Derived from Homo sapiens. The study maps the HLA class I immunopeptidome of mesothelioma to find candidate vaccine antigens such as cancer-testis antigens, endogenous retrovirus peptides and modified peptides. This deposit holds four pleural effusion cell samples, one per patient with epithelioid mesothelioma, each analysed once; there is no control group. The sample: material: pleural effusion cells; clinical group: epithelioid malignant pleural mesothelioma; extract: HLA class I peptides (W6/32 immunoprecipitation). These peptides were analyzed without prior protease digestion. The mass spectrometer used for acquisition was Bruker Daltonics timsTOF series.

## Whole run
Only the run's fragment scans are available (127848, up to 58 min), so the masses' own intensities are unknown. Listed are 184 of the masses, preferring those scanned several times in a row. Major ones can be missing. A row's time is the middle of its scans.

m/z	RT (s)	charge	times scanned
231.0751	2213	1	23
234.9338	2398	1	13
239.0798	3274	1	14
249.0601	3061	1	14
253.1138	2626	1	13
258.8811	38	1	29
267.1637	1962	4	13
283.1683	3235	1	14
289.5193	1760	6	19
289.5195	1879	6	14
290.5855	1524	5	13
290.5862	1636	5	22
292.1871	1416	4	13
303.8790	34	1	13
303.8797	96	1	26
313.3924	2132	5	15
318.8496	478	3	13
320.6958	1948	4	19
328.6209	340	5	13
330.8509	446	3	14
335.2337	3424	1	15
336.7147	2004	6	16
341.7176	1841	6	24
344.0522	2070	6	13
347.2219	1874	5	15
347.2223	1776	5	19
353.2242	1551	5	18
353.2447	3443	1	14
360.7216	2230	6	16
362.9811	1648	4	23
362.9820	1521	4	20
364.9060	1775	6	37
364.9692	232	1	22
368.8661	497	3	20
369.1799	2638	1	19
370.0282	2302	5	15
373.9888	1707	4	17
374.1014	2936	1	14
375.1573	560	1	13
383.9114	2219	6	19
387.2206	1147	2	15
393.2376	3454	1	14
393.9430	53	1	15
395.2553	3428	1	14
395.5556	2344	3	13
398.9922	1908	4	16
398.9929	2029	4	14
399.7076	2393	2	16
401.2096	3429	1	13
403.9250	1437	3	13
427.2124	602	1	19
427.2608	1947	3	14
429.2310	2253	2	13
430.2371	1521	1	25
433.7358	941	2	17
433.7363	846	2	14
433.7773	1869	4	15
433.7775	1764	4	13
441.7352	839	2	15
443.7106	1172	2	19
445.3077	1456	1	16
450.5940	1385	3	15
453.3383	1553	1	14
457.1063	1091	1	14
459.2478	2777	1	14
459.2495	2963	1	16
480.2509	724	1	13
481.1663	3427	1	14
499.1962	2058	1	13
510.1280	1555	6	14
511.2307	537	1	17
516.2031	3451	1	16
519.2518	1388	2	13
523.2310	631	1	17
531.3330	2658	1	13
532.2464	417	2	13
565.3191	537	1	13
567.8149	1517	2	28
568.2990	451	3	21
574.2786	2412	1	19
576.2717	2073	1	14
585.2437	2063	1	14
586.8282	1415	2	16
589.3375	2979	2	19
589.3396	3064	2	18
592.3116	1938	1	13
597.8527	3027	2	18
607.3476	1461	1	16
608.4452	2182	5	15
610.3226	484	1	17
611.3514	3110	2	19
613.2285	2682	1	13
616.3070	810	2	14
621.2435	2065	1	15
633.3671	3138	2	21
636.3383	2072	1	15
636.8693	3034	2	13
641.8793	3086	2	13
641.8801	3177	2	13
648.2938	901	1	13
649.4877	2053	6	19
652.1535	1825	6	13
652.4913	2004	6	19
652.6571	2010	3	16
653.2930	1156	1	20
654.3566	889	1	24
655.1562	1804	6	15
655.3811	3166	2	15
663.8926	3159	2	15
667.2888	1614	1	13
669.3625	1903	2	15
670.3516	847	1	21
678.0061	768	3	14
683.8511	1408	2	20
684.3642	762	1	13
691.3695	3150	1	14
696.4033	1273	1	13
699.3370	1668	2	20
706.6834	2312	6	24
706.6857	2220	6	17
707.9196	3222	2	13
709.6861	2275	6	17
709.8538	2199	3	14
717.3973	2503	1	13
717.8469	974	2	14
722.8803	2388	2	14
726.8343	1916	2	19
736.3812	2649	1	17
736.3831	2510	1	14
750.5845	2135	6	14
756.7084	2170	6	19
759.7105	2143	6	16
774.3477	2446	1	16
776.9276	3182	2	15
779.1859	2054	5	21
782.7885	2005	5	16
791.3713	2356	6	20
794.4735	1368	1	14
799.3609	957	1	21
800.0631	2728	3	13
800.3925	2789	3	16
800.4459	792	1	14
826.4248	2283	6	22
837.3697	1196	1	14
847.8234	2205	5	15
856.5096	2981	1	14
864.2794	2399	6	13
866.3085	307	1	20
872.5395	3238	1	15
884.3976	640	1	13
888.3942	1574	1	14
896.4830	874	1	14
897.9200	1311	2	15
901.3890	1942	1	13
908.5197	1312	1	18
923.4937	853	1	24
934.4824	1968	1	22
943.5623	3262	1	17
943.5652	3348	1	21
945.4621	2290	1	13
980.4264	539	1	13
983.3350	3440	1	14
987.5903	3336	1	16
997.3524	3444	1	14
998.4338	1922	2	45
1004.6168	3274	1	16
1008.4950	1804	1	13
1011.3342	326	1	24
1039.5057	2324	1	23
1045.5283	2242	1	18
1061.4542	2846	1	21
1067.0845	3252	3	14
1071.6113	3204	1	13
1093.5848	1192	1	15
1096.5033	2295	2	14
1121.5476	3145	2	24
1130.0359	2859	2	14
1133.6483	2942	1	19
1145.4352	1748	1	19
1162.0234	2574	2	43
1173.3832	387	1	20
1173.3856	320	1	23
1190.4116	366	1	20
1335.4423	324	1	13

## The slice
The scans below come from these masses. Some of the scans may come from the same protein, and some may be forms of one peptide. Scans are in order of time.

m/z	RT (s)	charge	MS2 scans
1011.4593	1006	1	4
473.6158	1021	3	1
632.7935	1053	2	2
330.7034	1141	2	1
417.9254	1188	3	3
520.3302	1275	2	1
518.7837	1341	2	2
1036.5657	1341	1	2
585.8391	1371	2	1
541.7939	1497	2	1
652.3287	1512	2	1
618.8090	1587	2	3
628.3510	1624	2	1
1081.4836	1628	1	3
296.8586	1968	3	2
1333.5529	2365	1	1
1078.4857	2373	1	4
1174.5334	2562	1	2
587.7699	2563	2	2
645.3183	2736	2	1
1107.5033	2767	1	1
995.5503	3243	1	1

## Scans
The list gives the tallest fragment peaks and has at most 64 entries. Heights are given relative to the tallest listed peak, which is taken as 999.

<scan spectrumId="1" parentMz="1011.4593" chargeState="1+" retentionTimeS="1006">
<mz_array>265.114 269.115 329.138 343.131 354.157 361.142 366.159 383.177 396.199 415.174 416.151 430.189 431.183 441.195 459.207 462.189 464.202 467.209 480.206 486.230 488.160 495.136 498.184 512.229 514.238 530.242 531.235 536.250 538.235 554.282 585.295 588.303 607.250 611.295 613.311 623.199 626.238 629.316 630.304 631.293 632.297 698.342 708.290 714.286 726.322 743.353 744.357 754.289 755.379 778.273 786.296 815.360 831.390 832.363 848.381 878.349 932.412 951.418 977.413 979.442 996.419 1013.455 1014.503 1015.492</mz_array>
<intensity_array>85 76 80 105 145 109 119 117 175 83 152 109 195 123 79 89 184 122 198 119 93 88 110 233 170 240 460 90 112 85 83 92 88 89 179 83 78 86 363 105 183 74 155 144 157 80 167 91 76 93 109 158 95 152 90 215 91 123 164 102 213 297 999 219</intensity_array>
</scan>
Marked peaks: y_2 269.12 | y_3 366.16 | y_4 467.21 | y_7 726.32 | b_7 743.35 | y_7-H2O 708.29
Call: REVCGTPSY
Confidence: 90%
Close rivals: EETVAVNSY (5%)
More than one sequence is compatible with the scan.
From: Phosphorylase b kinase gamma catalytic chain, skeletal muscle/heart isoform (PHKG1, Q16816)

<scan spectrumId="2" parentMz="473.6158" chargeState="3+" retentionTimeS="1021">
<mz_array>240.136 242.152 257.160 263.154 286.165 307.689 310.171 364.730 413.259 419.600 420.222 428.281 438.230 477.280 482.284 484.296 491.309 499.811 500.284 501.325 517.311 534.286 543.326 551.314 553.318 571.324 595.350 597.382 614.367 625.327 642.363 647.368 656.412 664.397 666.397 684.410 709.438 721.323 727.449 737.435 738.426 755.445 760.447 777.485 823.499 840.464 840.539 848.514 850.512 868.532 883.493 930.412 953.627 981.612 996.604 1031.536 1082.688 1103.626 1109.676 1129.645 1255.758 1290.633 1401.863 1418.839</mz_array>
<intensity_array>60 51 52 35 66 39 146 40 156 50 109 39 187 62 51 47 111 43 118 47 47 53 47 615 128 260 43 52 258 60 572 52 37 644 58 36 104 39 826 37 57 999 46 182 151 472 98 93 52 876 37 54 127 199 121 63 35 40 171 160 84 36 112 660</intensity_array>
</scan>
Marked peaks: y_2 310.17 | y_3 438.23 | y_4 551.31 | y_5 664.40 | y_6 777.49 | y_7 848.51 | b_3 413.26 | b_4 500.28 | b_5 571.32 | b_5^2 286.17 | b_6 642.36 | b_7 755.45 | b_8 868.53 | b_9 981.61 | b_9^2 491.31 | b_10 1109.68 | y_3-H2O 420.22 | y_4-NH3 534.29 | y_5-NH3 647.37 | y_6-NH3 760.45 | b_4-H2O 482.28 | b_5-H2O 553.32 | b_6-NH3 625.33 | b_7-H2O 737.44 | b_7-NH3 738.43 | b_8-H2O 850.51 | a_5 543.33 | a_6 614.37 | a_7 727.45 | a_8 840.54 | a_9 953.63 | prec 1418.84 | int IQ 242.15 | int QK 257.16
Call: RQKSAALIIQKY
Confidence: 99%
From: Abnormal spindle-like microcephaly-associated protein (ASPM, Q8IZT6)

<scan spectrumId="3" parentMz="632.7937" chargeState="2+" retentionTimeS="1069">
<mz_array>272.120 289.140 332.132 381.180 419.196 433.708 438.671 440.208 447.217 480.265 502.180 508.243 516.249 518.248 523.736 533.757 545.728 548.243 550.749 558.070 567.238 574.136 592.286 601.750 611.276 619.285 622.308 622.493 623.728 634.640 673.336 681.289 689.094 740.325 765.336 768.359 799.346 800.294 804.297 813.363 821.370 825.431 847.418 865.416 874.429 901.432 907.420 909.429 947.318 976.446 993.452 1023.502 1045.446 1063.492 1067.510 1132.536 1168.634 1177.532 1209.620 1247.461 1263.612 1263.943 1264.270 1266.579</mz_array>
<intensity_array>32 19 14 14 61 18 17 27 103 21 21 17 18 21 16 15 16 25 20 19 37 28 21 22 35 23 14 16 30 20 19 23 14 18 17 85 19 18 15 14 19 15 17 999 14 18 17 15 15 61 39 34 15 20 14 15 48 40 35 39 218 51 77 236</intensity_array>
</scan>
Marked peaks: y_4 447.22 | y_7 768.36 | y_8 865.42 | y_9 993.45 | b_3 272.12 | y_8-H2O 847.42 | y_9-NH3 976.45 | y_10-H2O^2 523.74 | int PPSH 419.20 | int PPSHP 516.25
Call: AEAQPPSHPPSF
Confidence: 65%
From: Rho guanine nucleotide exchange factor 18 (ARHGEF18, Q6ZSZ5), if the peptide is right

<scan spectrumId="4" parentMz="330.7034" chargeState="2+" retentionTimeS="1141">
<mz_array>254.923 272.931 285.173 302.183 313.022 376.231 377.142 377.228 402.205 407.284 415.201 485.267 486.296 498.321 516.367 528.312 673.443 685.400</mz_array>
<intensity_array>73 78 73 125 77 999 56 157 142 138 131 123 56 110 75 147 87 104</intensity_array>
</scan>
Marked peaks: none
Call: unidentified

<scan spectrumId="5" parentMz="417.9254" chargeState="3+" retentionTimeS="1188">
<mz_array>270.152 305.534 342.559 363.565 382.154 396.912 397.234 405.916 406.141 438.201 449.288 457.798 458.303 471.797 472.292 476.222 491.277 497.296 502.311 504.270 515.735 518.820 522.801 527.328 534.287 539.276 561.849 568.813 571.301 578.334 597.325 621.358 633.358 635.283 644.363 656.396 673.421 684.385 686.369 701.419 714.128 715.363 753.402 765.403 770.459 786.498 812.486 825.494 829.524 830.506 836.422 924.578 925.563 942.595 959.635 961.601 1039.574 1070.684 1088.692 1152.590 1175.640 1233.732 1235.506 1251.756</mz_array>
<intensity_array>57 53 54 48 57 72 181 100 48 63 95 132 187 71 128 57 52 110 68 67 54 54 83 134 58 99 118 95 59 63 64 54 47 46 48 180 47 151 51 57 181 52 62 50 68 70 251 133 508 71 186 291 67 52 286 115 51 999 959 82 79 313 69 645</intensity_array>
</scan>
Marked peaks: b_5 701.42 | b_6 829.52 | b_7 942.60 | b_7^2 471.80 | b_8 1070.68 | b_4-NH3 571.30 | b_5-NH3 684.39 | b_6-NH3 812.49 | b_7-H2O 924.58 | b_7-NH3 925.56 | b_8-NH3^2 527.33 | a_5 673.42 | prec 1251.76
Call: RQRFLKLKY
Confidence: 95%
From: Abnormal spindle-like microcephaly-associated protein (ASPM, Q8IZT6)

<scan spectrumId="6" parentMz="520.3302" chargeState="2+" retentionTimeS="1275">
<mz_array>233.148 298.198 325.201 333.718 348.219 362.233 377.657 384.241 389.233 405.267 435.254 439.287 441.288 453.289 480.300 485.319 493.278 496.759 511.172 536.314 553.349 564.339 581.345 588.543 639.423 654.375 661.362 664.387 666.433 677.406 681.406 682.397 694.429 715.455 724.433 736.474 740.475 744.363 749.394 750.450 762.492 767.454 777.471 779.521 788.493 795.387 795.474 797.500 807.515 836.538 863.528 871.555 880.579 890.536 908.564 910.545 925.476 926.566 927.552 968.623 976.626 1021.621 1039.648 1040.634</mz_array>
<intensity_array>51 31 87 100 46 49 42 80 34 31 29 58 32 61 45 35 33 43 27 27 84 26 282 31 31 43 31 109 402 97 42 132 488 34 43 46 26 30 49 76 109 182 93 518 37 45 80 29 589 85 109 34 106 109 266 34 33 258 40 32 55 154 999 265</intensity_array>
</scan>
Marked peaks: y_2 233.15 | y_6 715.46 | y_7 871.56 | y_8 968.62 | b_3 325.20 | b_4 453.29 | b_5 581.35 | b_6 694.43 | b_7 807.52 | b_8 908.56 | b_6-NH3 677.41 | b_8-H2O 890.54 | a_5 553.35 | a_6 666.43 | a_7 779.52 | prec 1039.65 | int PRKQIL 736.47 | prec+i 1040.63
Call: APRKQILTL
Confidence: 99%
From: Olfactomedin-like protein 1 (OLFML1, Q6UWY5)

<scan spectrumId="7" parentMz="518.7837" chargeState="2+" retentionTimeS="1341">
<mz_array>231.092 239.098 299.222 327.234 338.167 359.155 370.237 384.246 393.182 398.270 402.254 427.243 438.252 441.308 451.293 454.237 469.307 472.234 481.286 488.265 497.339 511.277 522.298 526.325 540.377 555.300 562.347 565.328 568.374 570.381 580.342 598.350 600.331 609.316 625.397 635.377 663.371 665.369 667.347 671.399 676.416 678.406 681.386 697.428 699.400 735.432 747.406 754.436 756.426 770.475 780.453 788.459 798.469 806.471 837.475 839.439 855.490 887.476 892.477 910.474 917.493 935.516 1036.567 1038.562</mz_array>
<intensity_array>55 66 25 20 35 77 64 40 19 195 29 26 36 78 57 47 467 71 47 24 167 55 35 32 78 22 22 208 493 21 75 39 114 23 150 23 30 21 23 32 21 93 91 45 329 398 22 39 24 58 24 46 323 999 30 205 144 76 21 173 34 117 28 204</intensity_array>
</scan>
Marked peaks: y_2 239.10 | y_3 338.17 | y_5 565.33 | y_6 678.41 | y_7 735.43 | y_8 806.47 | y_9 935.52 | b_2 231.09 | b_4 359.16 | b_5 472.23 | b_6 600.33 | b_7 699.40 | b_8 798.47 | b_9 855.49 | y_9-H2O 917.49 | b_5-H2O 454.24 | b_7-H2O 681.39 | b_8-H2O 780.45 | b_9-H2O 837.48 | a_7 671.40 | a_8 770.48 | prec 1036.57 | int KVV 327.23 | int AGLK 370.24 | int GLKV 398.27
Call: TEAGLKVVGY
Confidence: 99%
From: GSK3B-interacting protein (GSKIP, Q9P0R6)

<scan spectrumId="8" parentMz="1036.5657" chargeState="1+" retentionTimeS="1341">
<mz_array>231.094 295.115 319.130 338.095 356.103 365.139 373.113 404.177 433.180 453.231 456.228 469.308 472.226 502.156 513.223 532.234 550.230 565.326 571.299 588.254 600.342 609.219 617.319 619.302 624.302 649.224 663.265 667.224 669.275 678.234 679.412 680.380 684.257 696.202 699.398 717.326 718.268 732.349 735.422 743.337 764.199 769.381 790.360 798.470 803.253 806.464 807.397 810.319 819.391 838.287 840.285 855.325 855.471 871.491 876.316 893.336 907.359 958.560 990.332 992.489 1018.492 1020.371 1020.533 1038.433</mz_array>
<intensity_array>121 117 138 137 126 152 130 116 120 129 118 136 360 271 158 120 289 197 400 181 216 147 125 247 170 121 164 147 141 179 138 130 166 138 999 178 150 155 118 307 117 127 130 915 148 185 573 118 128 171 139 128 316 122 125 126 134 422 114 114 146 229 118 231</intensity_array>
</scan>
Same neutral mass as scan 7, in a different charge state and at about the same time. Shared peaks include scan 7's b_5, b_6, b_7, b_8, b_9, y_5, y_7 and y_8.
Marked peaks: y_5 565.33 | y_7 735.42 | y_8 806.46 | b_2 231.09 | b_5 472.23 | b_6 600.34 | b_7 699.40 | b_8 798.47 | b_9 855.47
Call: TEAGLKVVGY
Confidence: 99%
From: GSK3B-interacting protein (GSKIP, Q9P0R6)

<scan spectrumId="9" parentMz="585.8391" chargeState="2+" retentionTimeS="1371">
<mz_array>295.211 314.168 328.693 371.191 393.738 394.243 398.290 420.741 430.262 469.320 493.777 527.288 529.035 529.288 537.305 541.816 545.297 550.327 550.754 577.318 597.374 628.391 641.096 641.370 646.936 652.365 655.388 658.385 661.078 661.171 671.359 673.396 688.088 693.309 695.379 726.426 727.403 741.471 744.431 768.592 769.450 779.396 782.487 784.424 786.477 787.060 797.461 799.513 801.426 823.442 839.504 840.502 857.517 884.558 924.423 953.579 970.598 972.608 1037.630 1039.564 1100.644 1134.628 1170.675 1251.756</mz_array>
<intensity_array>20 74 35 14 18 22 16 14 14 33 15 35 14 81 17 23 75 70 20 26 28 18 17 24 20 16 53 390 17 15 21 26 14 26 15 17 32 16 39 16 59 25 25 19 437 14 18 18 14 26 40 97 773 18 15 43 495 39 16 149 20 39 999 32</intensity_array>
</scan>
Marked peaks: y_4 545.30 | y_5 658.39 | y_6 786.48 | y_6^2 393.74 | y_7 857.52 | y_8 970.60 | y_9^2 550.33 | b_3 314.17 | b_7 782.49 | b_9 1039.56 | y_3-H2O 371.19 | y_4-H2O 527.29 | y_5-NH3 641.37 | y_6-NH3 769.45 | y_7-H2O 839.50 | y_7-NH3 840.50 | y_7-NH3^2 420.74 | y_8-NH3 953.58 | y_9-NH3^2 541.82 | prec-NH3^2 577.32 | prec 1170.68 | int KLR 398.29 | int AKLR 469.32
Call: AELAKLRQEL
Confidence: 99%
From: Ribosome-binding protein 1 (RRBP1, Q9P2E9)

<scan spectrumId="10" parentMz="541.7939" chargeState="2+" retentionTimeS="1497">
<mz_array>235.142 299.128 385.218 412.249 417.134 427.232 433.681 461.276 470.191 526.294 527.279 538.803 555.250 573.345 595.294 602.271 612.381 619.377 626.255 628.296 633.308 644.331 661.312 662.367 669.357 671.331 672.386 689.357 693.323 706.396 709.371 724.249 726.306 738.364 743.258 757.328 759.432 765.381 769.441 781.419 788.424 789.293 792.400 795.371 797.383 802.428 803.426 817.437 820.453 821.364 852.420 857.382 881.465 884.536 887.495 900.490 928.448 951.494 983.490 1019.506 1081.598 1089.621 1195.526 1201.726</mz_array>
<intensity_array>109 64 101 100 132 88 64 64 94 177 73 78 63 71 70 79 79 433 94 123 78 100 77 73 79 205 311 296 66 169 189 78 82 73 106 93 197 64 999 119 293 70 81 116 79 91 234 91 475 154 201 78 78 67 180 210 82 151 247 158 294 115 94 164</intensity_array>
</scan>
Marked peaks: y_5 619.38 | y_6 706.40 | y_7 820.45 | b_6 689.36 | b_7 788.42 | b_8 951.49 | y_7-H2O 802.43 | y_7-NH3 803.43 | a_2 235.14 | int NSP 299.13 | int SPKV 412.25 | int NSPK 427.23
Call: VYNSPKVYL
Confidence: 99%
From: Olfactomedin-like protein 1 (OLFML1, Q6UWY5)
Likely interfering peptide: SPMPPSEVKL/2 at m/z 542.78, with y_6 672.39 | b_7 726.31 | y_7 769.44 | y_8 900.49

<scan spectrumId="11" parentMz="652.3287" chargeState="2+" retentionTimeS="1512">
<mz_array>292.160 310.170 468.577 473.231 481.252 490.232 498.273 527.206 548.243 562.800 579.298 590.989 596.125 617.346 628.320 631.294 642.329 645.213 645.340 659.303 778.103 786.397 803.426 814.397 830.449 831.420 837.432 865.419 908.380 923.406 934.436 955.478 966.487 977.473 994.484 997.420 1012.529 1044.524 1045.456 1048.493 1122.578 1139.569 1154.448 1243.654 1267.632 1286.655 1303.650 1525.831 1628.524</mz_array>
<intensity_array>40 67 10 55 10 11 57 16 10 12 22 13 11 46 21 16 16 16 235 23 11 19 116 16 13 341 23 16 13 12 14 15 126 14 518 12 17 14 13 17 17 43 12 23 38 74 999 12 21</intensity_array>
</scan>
Marked peaks: y_2 310.17 | y_3 473.23 | y_4 659.30 | y_6 934.44 | y_7 1048.49 | b_4 498.27 | b_5 645.34 | b_6 831.42 | b_7 994.48 | b_8 1122.58 | y_2-H2O 292.16 | b_4-NH3 481.25 | b_5-NH3 628.32 | b_6-NH3 814.40 | b_7-NH3 977.47 | a_5 617.35 | a_6 803.43 | a_7 966.49 | prec 1303.65
Call: RVNQFWYKY
Confidence: 99%
From: Crooked neck-like protein 1 (CRNKL1, Q9BZJ0)

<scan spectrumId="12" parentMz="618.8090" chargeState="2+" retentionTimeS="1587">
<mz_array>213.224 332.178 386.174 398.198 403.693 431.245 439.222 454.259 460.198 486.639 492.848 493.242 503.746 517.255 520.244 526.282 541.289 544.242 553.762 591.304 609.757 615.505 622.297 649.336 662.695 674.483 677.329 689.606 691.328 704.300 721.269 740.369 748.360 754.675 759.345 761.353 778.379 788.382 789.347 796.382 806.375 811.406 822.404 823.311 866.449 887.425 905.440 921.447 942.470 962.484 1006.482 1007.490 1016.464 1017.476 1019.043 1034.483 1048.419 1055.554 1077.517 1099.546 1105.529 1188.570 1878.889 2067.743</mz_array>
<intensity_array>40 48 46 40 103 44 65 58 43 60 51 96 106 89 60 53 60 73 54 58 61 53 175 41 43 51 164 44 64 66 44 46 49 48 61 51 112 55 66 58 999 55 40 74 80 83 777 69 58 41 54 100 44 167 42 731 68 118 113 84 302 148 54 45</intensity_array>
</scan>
Marked peaks: none
Call: unassigned

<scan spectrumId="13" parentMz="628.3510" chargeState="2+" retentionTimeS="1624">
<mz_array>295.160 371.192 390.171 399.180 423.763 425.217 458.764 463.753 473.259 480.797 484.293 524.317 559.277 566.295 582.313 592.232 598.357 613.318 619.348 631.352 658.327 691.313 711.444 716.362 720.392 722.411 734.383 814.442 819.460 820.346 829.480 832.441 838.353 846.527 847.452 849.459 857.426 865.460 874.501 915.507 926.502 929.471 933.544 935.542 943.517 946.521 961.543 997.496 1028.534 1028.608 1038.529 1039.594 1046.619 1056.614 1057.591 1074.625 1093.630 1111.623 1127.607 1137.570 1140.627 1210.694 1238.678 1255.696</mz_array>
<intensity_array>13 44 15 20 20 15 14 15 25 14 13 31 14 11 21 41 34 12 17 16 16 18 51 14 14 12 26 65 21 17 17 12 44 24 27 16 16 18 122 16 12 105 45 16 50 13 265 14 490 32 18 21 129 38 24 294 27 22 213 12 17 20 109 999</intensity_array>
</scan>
Marked peaks: y_2 295.16 | y_5 658.33 | y_6 814.44 | y_7 929.47 | y_8 1028.53 | y_9 1127.61 | b_5 598.36 | b_6 711.44 | b_7 874.50 | b_8 961.54 | b_9 1074.63 | b_8-H2O 943.52 | b_9-H2O 1056.61 | b_9-NH3 1057.59 | a_8 933.54 | a_9 1046.62 | prec-H2O^2 619.35 | prec 1255.70
Call: KVVDRIYSLY
Confidence: 99%
From: Abnormal spindle-like microcephaly-associated protein (ASPM, Q8IZT6)

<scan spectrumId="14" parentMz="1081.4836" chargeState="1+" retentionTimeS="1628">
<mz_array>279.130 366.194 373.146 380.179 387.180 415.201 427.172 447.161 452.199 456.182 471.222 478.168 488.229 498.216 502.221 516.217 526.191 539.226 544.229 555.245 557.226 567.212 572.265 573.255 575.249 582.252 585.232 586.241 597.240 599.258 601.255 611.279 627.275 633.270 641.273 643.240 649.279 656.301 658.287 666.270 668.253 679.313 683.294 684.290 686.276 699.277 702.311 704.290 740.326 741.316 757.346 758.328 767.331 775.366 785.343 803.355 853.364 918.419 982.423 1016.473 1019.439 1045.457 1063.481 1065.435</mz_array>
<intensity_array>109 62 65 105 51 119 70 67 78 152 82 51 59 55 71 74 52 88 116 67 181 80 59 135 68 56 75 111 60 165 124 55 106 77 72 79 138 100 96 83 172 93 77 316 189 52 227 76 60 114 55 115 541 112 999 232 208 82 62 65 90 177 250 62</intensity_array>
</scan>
Marked peaks: y_2 279.13 | y_3 380.18 | y_7 853.36 | y_8 982.42 | b_3 415.20 | b_4 544.23 | b_5 601.26 | b_6 702.31 | b_7 803.36 | y_6-H2O 649.28 | b_6-H2O 684.29 | b_7-H2O 785.34 | a_5 573.26 | a_7 775.37 | prec-H2O 1063.48 | int WEG 373.15
Call: VEWEGTTPY
Confidence: 99%
From: PHD finger protein 19 (PHF19, Q5T6S3)

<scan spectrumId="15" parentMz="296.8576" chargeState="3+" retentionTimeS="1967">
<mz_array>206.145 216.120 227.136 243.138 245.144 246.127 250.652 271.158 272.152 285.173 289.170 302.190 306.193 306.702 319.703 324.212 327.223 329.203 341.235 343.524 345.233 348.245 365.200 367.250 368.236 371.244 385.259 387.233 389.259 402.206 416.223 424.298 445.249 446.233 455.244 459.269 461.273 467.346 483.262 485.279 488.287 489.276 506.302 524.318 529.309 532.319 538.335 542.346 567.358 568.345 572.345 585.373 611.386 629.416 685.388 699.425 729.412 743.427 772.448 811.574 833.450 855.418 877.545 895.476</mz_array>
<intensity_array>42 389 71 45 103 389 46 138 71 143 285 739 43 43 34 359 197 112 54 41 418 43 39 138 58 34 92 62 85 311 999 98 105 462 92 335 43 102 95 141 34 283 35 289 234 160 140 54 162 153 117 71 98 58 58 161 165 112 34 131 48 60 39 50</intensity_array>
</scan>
Marked peaks: none
Call: unknown

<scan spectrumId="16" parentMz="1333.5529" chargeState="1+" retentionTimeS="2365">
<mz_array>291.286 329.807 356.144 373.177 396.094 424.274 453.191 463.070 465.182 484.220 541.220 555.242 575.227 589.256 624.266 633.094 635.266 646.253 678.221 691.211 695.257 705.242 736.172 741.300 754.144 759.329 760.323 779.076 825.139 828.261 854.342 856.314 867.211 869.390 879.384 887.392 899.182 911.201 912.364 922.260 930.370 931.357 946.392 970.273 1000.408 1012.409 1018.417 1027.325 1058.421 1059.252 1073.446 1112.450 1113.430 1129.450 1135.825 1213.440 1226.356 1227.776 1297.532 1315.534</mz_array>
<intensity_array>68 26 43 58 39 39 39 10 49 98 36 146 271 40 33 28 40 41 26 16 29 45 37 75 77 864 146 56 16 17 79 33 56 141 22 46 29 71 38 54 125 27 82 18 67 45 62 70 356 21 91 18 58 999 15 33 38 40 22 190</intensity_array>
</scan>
Marked peaks: y_6 759.33 | y_7 887.39 | y_8 1073.45 | b_4 575.23 | b_7 930.37 | b_8 1058.42 | b_9 1129.45 | y_6-H2O 741.30 | y_7-H2O 869.39 | b_7-H2O 912.36 | b_9-NH3 1112.45 | prec-H2O 1315.53 | int PEE 356.14 | int PEEQA 555.24 | y_6+i 760.32
Call: MEWQPEEQAW
Confidence: 99%
From: Crooked neck-like protein 1 (CRNKL1, Q9BZJ0)

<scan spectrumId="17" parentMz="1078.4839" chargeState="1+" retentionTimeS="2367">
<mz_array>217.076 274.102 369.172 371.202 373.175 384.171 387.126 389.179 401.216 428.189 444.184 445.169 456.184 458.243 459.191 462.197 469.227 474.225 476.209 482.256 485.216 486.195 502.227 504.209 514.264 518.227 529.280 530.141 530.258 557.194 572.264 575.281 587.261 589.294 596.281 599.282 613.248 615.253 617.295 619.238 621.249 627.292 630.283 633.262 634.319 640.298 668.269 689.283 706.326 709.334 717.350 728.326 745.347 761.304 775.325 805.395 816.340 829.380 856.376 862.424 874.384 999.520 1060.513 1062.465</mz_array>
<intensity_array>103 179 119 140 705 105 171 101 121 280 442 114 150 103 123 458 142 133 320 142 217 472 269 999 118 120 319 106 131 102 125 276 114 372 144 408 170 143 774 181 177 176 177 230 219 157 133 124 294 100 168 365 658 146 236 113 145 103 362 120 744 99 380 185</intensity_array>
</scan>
Marked peaks: y_3 462.20 | y_4 575.28 | y_5 706.33 | y_6 805.40 | y_7 862.42 | b_2 217.08 | b_3 274.10 | b_4 373.18 | b_5 504.21 | b_6 617.30 | b_7 745.35 | b_8 874.38 | y_3-H2O 444.18 | y_5-NH3 689.28 | b_5-H2O 486.20 | b_6-H2O 599.28 | b_7-NH3 728.33 | b_8-H2O 856.38 | a_5 476.21 | a_6 589.29 | a_7 717.35 | prec-H2O 1060.51 | int GVMI 401.22 | int MIQE 502.23
Call: SEGVMIQEW
Confidence: 99%
From: Abnormal spindle-like microcephaly-associated protein (ASPM, Q8IZT6)

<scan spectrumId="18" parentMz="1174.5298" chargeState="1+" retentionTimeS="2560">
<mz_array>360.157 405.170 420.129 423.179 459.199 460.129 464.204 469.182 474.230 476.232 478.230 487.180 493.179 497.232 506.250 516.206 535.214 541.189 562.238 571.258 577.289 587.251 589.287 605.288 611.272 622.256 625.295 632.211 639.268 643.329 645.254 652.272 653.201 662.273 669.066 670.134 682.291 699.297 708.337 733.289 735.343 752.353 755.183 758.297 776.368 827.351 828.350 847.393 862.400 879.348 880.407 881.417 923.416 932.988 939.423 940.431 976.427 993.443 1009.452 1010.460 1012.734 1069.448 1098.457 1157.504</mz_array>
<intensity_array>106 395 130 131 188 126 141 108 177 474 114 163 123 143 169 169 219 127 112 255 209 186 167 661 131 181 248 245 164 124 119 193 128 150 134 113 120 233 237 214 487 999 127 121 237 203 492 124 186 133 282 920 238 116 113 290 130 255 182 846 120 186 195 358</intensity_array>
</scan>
Marked peaks: y_3 423.18 | y_5 699.30 | y_6 827.35 | y_7 940.43 | b_5 605.29 | b_6 752.35 | b_7 880.41 | b_8 1009.45 | y_3-H2O 405.17 | y_7-NH3 923.42 | b_6-NH3 735.34 | b_7-H2O 862.40 | a_5 577.29 | prec-NH3 1157.50
Call: AYIQEFQEF
Confidence: 99%
From: Olfactomedin-like protein 1 (OLFML1, Q6UWY5)

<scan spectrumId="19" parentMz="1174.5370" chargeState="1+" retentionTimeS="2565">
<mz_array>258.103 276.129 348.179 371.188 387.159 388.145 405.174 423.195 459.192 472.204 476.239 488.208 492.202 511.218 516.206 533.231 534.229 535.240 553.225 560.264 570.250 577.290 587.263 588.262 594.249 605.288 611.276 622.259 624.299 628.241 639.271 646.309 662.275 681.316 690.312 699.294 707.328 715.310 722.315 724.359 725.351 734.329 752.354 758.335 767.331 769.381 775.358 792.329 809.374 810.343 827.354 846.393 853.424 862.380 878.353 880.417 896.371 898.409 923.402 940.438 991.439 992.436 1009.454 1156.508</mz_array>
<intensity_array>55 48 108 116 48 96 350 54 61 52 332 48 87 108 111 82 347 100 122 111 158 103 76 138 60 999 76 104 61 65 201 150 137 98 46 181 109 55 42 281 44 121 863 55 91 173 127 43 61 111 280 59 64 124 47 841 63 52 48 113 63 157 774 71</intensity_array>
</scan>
The same precursor as scan 18 and at about the same time. The peaks in common include scan 18's b_5, b_6, b_7, b_8, y_5, y_6 and y_7.
Marked peaks: y_3 423.20 | y_4 570.25 | y_5 699.29 | y_6 827.35 | y_7 940.44 | b_3 348.18 | b_4 476.24 | b_5 605.29 | b_6 752.35 | b_7 880.42 | b_8 1009.45 | y_3-H2O 405.17 | y_4-NH3 553.23 | y_6-NH3 810.34 | y_7-NH3 923.40 | b_5-H2O 587.26 | b_5-NH3 588.26 | b_6-H2O 734.33 | b_7-H2O 862.38 | b_8-H2O 991.44 | b_8-NH3 992.44 | a_5 577.29 | a_6 724.36 | prec-H2O 1156.51 | int QE 258.10 | int FQ 276.13 | int IQE 371.19 | int QEFQ 533.23 | a_6+i 725.35
Call: AYIQEFQEF
Confidence: 99%
From: Olfactomedin-like protein 1 (OLFML1, Q6UWY5)

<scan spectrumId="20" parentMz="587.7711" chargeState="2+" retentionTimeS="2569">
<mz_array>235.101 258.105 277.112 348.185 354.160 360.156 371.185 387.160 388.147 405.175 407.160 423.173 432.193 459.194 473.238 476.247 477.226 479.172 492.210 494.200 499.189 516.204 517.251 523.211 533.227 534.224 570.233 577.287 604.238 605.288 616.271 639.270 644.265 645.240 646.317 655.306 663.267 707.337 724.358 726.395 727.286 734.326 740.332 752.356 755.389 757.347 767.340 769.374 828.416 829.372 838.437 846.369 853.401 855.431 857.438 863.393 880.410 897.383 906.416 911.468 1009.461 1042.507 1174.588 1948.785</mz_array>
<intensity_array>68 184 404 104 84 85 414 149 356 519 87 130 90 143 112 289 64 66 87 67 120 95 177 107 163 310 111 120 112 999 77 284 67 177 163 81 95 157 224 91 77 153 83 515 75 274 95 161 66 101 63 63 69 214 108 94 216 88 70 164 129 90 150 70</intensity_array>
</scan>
The same neutral mass as scan 19, in a different charge state and at about the same time. Recurring here: scan 19's b_3, b_4, b_5, b_6, b_7 and b_8.
Marked peaks: y_3 423.17 | y_4 570.23 | b_2 235.10 | b_3 348.19 | b_4 476.25 | b_5 605.29 | b_6 752.36 | b_7 880.41 | b_8 1009.46 | y_2-H2O 277.11 | y_3-H2O 405.18 | b_6-H2O 734.33 | b_7-NH3 863.39 | a_5 577.29 | a_6 724.36 | int IQE 371.19 | int QEFQ 533.23
Call: AYIQEFQEF
Confidence: 99%
From: Olfactomedin-like protein 1 (OLFML1, Q6UWY5)

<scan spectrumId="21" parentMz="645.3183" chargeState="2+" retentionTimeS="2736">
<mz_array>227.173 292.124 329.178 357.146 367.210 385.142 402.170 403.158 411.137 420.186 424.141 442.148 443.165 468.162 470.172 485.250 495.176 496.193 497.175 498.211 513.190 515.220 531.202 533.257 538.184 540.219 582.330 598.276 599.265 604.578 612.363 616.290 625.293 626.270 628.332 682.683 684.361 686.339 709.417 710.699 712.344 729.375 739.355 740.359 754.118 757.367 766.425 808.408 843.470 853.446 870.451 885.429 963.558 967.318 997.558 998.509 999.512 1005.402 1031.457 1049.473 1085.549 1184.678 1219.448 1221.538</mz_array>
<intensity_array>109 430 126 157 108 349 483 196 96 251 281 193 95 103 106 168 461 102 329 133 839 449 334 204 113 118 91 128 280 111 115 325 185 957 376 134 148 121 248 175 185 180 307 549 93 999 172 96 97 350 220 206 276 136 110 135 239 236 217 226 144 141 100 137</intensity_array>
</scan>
Marked peaks: y_2 292.12 | y_3 420.19 | b_5 531.20 | b_7 757.37 | b_8 870.45 | b_9 998.51 | b_10 1085.55 | y_3-H2O 402.17 | y_3-NH3 403.16 | b_4-H2O 442.15 | b_5-H2O 513.19 | b_6-H2O 626.27 | b_7-H2O 739.36 | a_7 729.38 | int II 227.17 | int IQS 329.18
Call: EENSAIIIQSW
Confidence: 99%
From: Abnormal spindle-like microcephaly-associated protein (ASPM, Q8IZT6)

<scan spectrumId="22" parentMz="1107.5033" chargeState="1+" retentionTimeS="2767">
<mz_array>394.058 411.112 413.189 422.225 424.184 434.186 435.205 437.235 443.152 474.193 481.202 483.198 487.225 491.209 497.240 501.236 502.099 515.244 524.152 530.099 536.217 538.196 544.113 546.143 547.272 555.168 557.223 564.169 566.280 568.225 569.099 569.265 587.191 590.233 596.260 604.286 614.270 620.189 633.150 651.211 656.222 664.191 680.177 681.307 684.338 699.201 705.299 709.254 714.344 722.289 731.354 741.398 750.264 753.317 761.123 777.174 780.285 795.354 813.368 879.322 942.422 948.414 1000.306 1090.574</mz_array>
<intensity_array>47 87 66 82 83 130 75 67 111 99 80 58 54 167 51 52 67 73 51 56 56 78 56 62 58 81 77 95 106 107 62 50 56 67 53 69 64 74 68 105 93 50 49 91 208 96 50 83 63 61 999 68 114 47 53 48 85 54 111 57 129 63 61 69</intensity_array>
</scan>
Marked peaks: y_3 424.18 | y_6 731.35 | b_4 474.19 | b_6 684.34 | b_7 813.37 | b_8 942.42 | b_7-H2O 795.35 | int PPIE 437.24 | int PPIEE 566.28
Call: NFDPPIEEF
Confidence: 90%
From: Prenylcysteine oxidase 1 (PCYOX1, Q9UHG3)

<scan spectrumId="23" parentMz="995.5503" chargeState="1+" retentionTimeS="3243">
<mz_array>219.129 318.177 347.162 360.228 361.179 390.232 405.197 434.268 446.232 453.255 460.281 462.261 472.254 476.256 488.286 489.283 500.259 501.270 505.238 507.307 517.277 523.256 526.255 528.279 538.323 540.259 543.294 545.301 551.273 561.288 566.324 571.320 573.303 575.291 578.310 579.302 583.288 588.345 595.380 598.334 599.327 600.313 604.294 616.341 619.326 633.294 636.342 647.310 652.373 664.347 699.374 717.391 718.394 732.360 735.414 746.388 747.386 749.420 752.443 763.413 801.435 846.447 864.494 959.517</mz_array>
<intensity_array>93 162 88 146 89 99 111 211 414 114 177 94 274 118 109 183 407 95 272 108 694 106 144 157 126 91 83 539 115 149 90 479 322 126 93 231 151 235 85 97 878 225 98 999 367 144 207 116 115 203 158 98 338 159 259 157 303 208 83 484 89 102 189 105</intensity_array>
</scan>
Marked peaks: y_5 579.30 | y_6 636.34 | y_7 749.42 | b_3 360.23 | b_5 545.30 | b_6 616.34 | b_7 763.41 | b_8 864.49 | y_5-H2O 561.29 | y_6-NH3 619.33 | b_5-NH3 528.28 | b_6-H2O 598.33 | b_6-NH3 599.33 | b_7-NH3 746.39 | b_8-H2O 846.45 | a_6 588.35 | a_7 735.41 | int FLG 318.18
Call: VFLGQAFTI
Confidence: 99%
From: Derlin-2 (DERL2, Q9GZP9)

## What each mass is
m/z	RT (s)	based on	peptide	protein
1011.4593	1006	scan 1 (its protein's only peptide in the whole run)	REVCGTPSY	PHKG1 (rests on one peptide)
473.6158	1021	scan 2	RQKSAALIIQKY	ASPM
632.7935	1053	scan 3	AEAQPPSHPPSF (uncertain)	ARHGEF18, if the peptide is right
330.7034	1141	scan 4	no label	-
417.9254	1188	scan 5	RQRFLKLKY	ASPM
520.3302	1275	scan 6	APRKQILTL	OLFML1
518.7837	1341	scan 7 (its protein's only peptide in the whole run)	TEAGLKVVGY	GSKIP (rests on one peptide)
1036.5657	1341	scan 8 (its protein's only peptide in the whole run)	TEAGLKVVGY	GSKIP (rests on one peptide)
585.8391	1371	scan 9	AELAKLRQEL	RRBP1
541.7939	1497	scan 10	VYNSPKVYL	OLFML1
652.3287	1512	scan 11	RVNQFWYKY	CRNKL1
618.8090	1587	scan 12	no label	-
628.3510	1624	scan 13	KVVDRIYSLY	ASPM
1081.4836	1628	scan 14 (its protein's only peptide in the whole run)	VEWEGTTPY	PHF19 (rests on one peptide)
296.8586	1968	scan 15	no label	-
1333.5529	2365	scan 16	MEWQPEEQAW	CRNKL1
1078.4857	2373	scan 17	SEGVMIQEW	ASPM
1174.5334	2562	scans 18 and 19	AYIQEFQEF	OLFML1
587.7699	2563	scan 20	AYIQEFQEF	OLFML1
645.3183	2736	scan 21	EENSAIIIQSW	ASPM
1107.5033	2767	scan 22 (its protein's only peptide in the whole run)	NFDPPIEEF	PCYOX1 (rests on one peptide)
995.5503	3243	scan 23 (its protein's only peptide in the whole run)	VFLGQAFTI	DERL2 (rests on one peptide)

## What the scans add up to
- Scans 2, 5, 13, 17 and 21: 5 peptides of Abnormal spindle-like microcephaly-associated protein (ASPM, Q8IZT6). These scans cover residues 1364-1372, 1464-1474, 2789-2797, 3051-3062 and 3394-3403 of its 3477 residues.
- Scans 6, 10, 18, 19 and 20: 3 peptides of Olfactomedin-like protein 1 (OLFML1, Q6UWY5). These scans cover residues 55-63, 169-177 and 203-211 of its 402 residues.
- Scans 11 and 16: 2 peptides of Crooked neck-like protein 1 (CRNKL1, Q9BZJ0). These scans cover residues 308-316 and 337-346 of its 848 residues.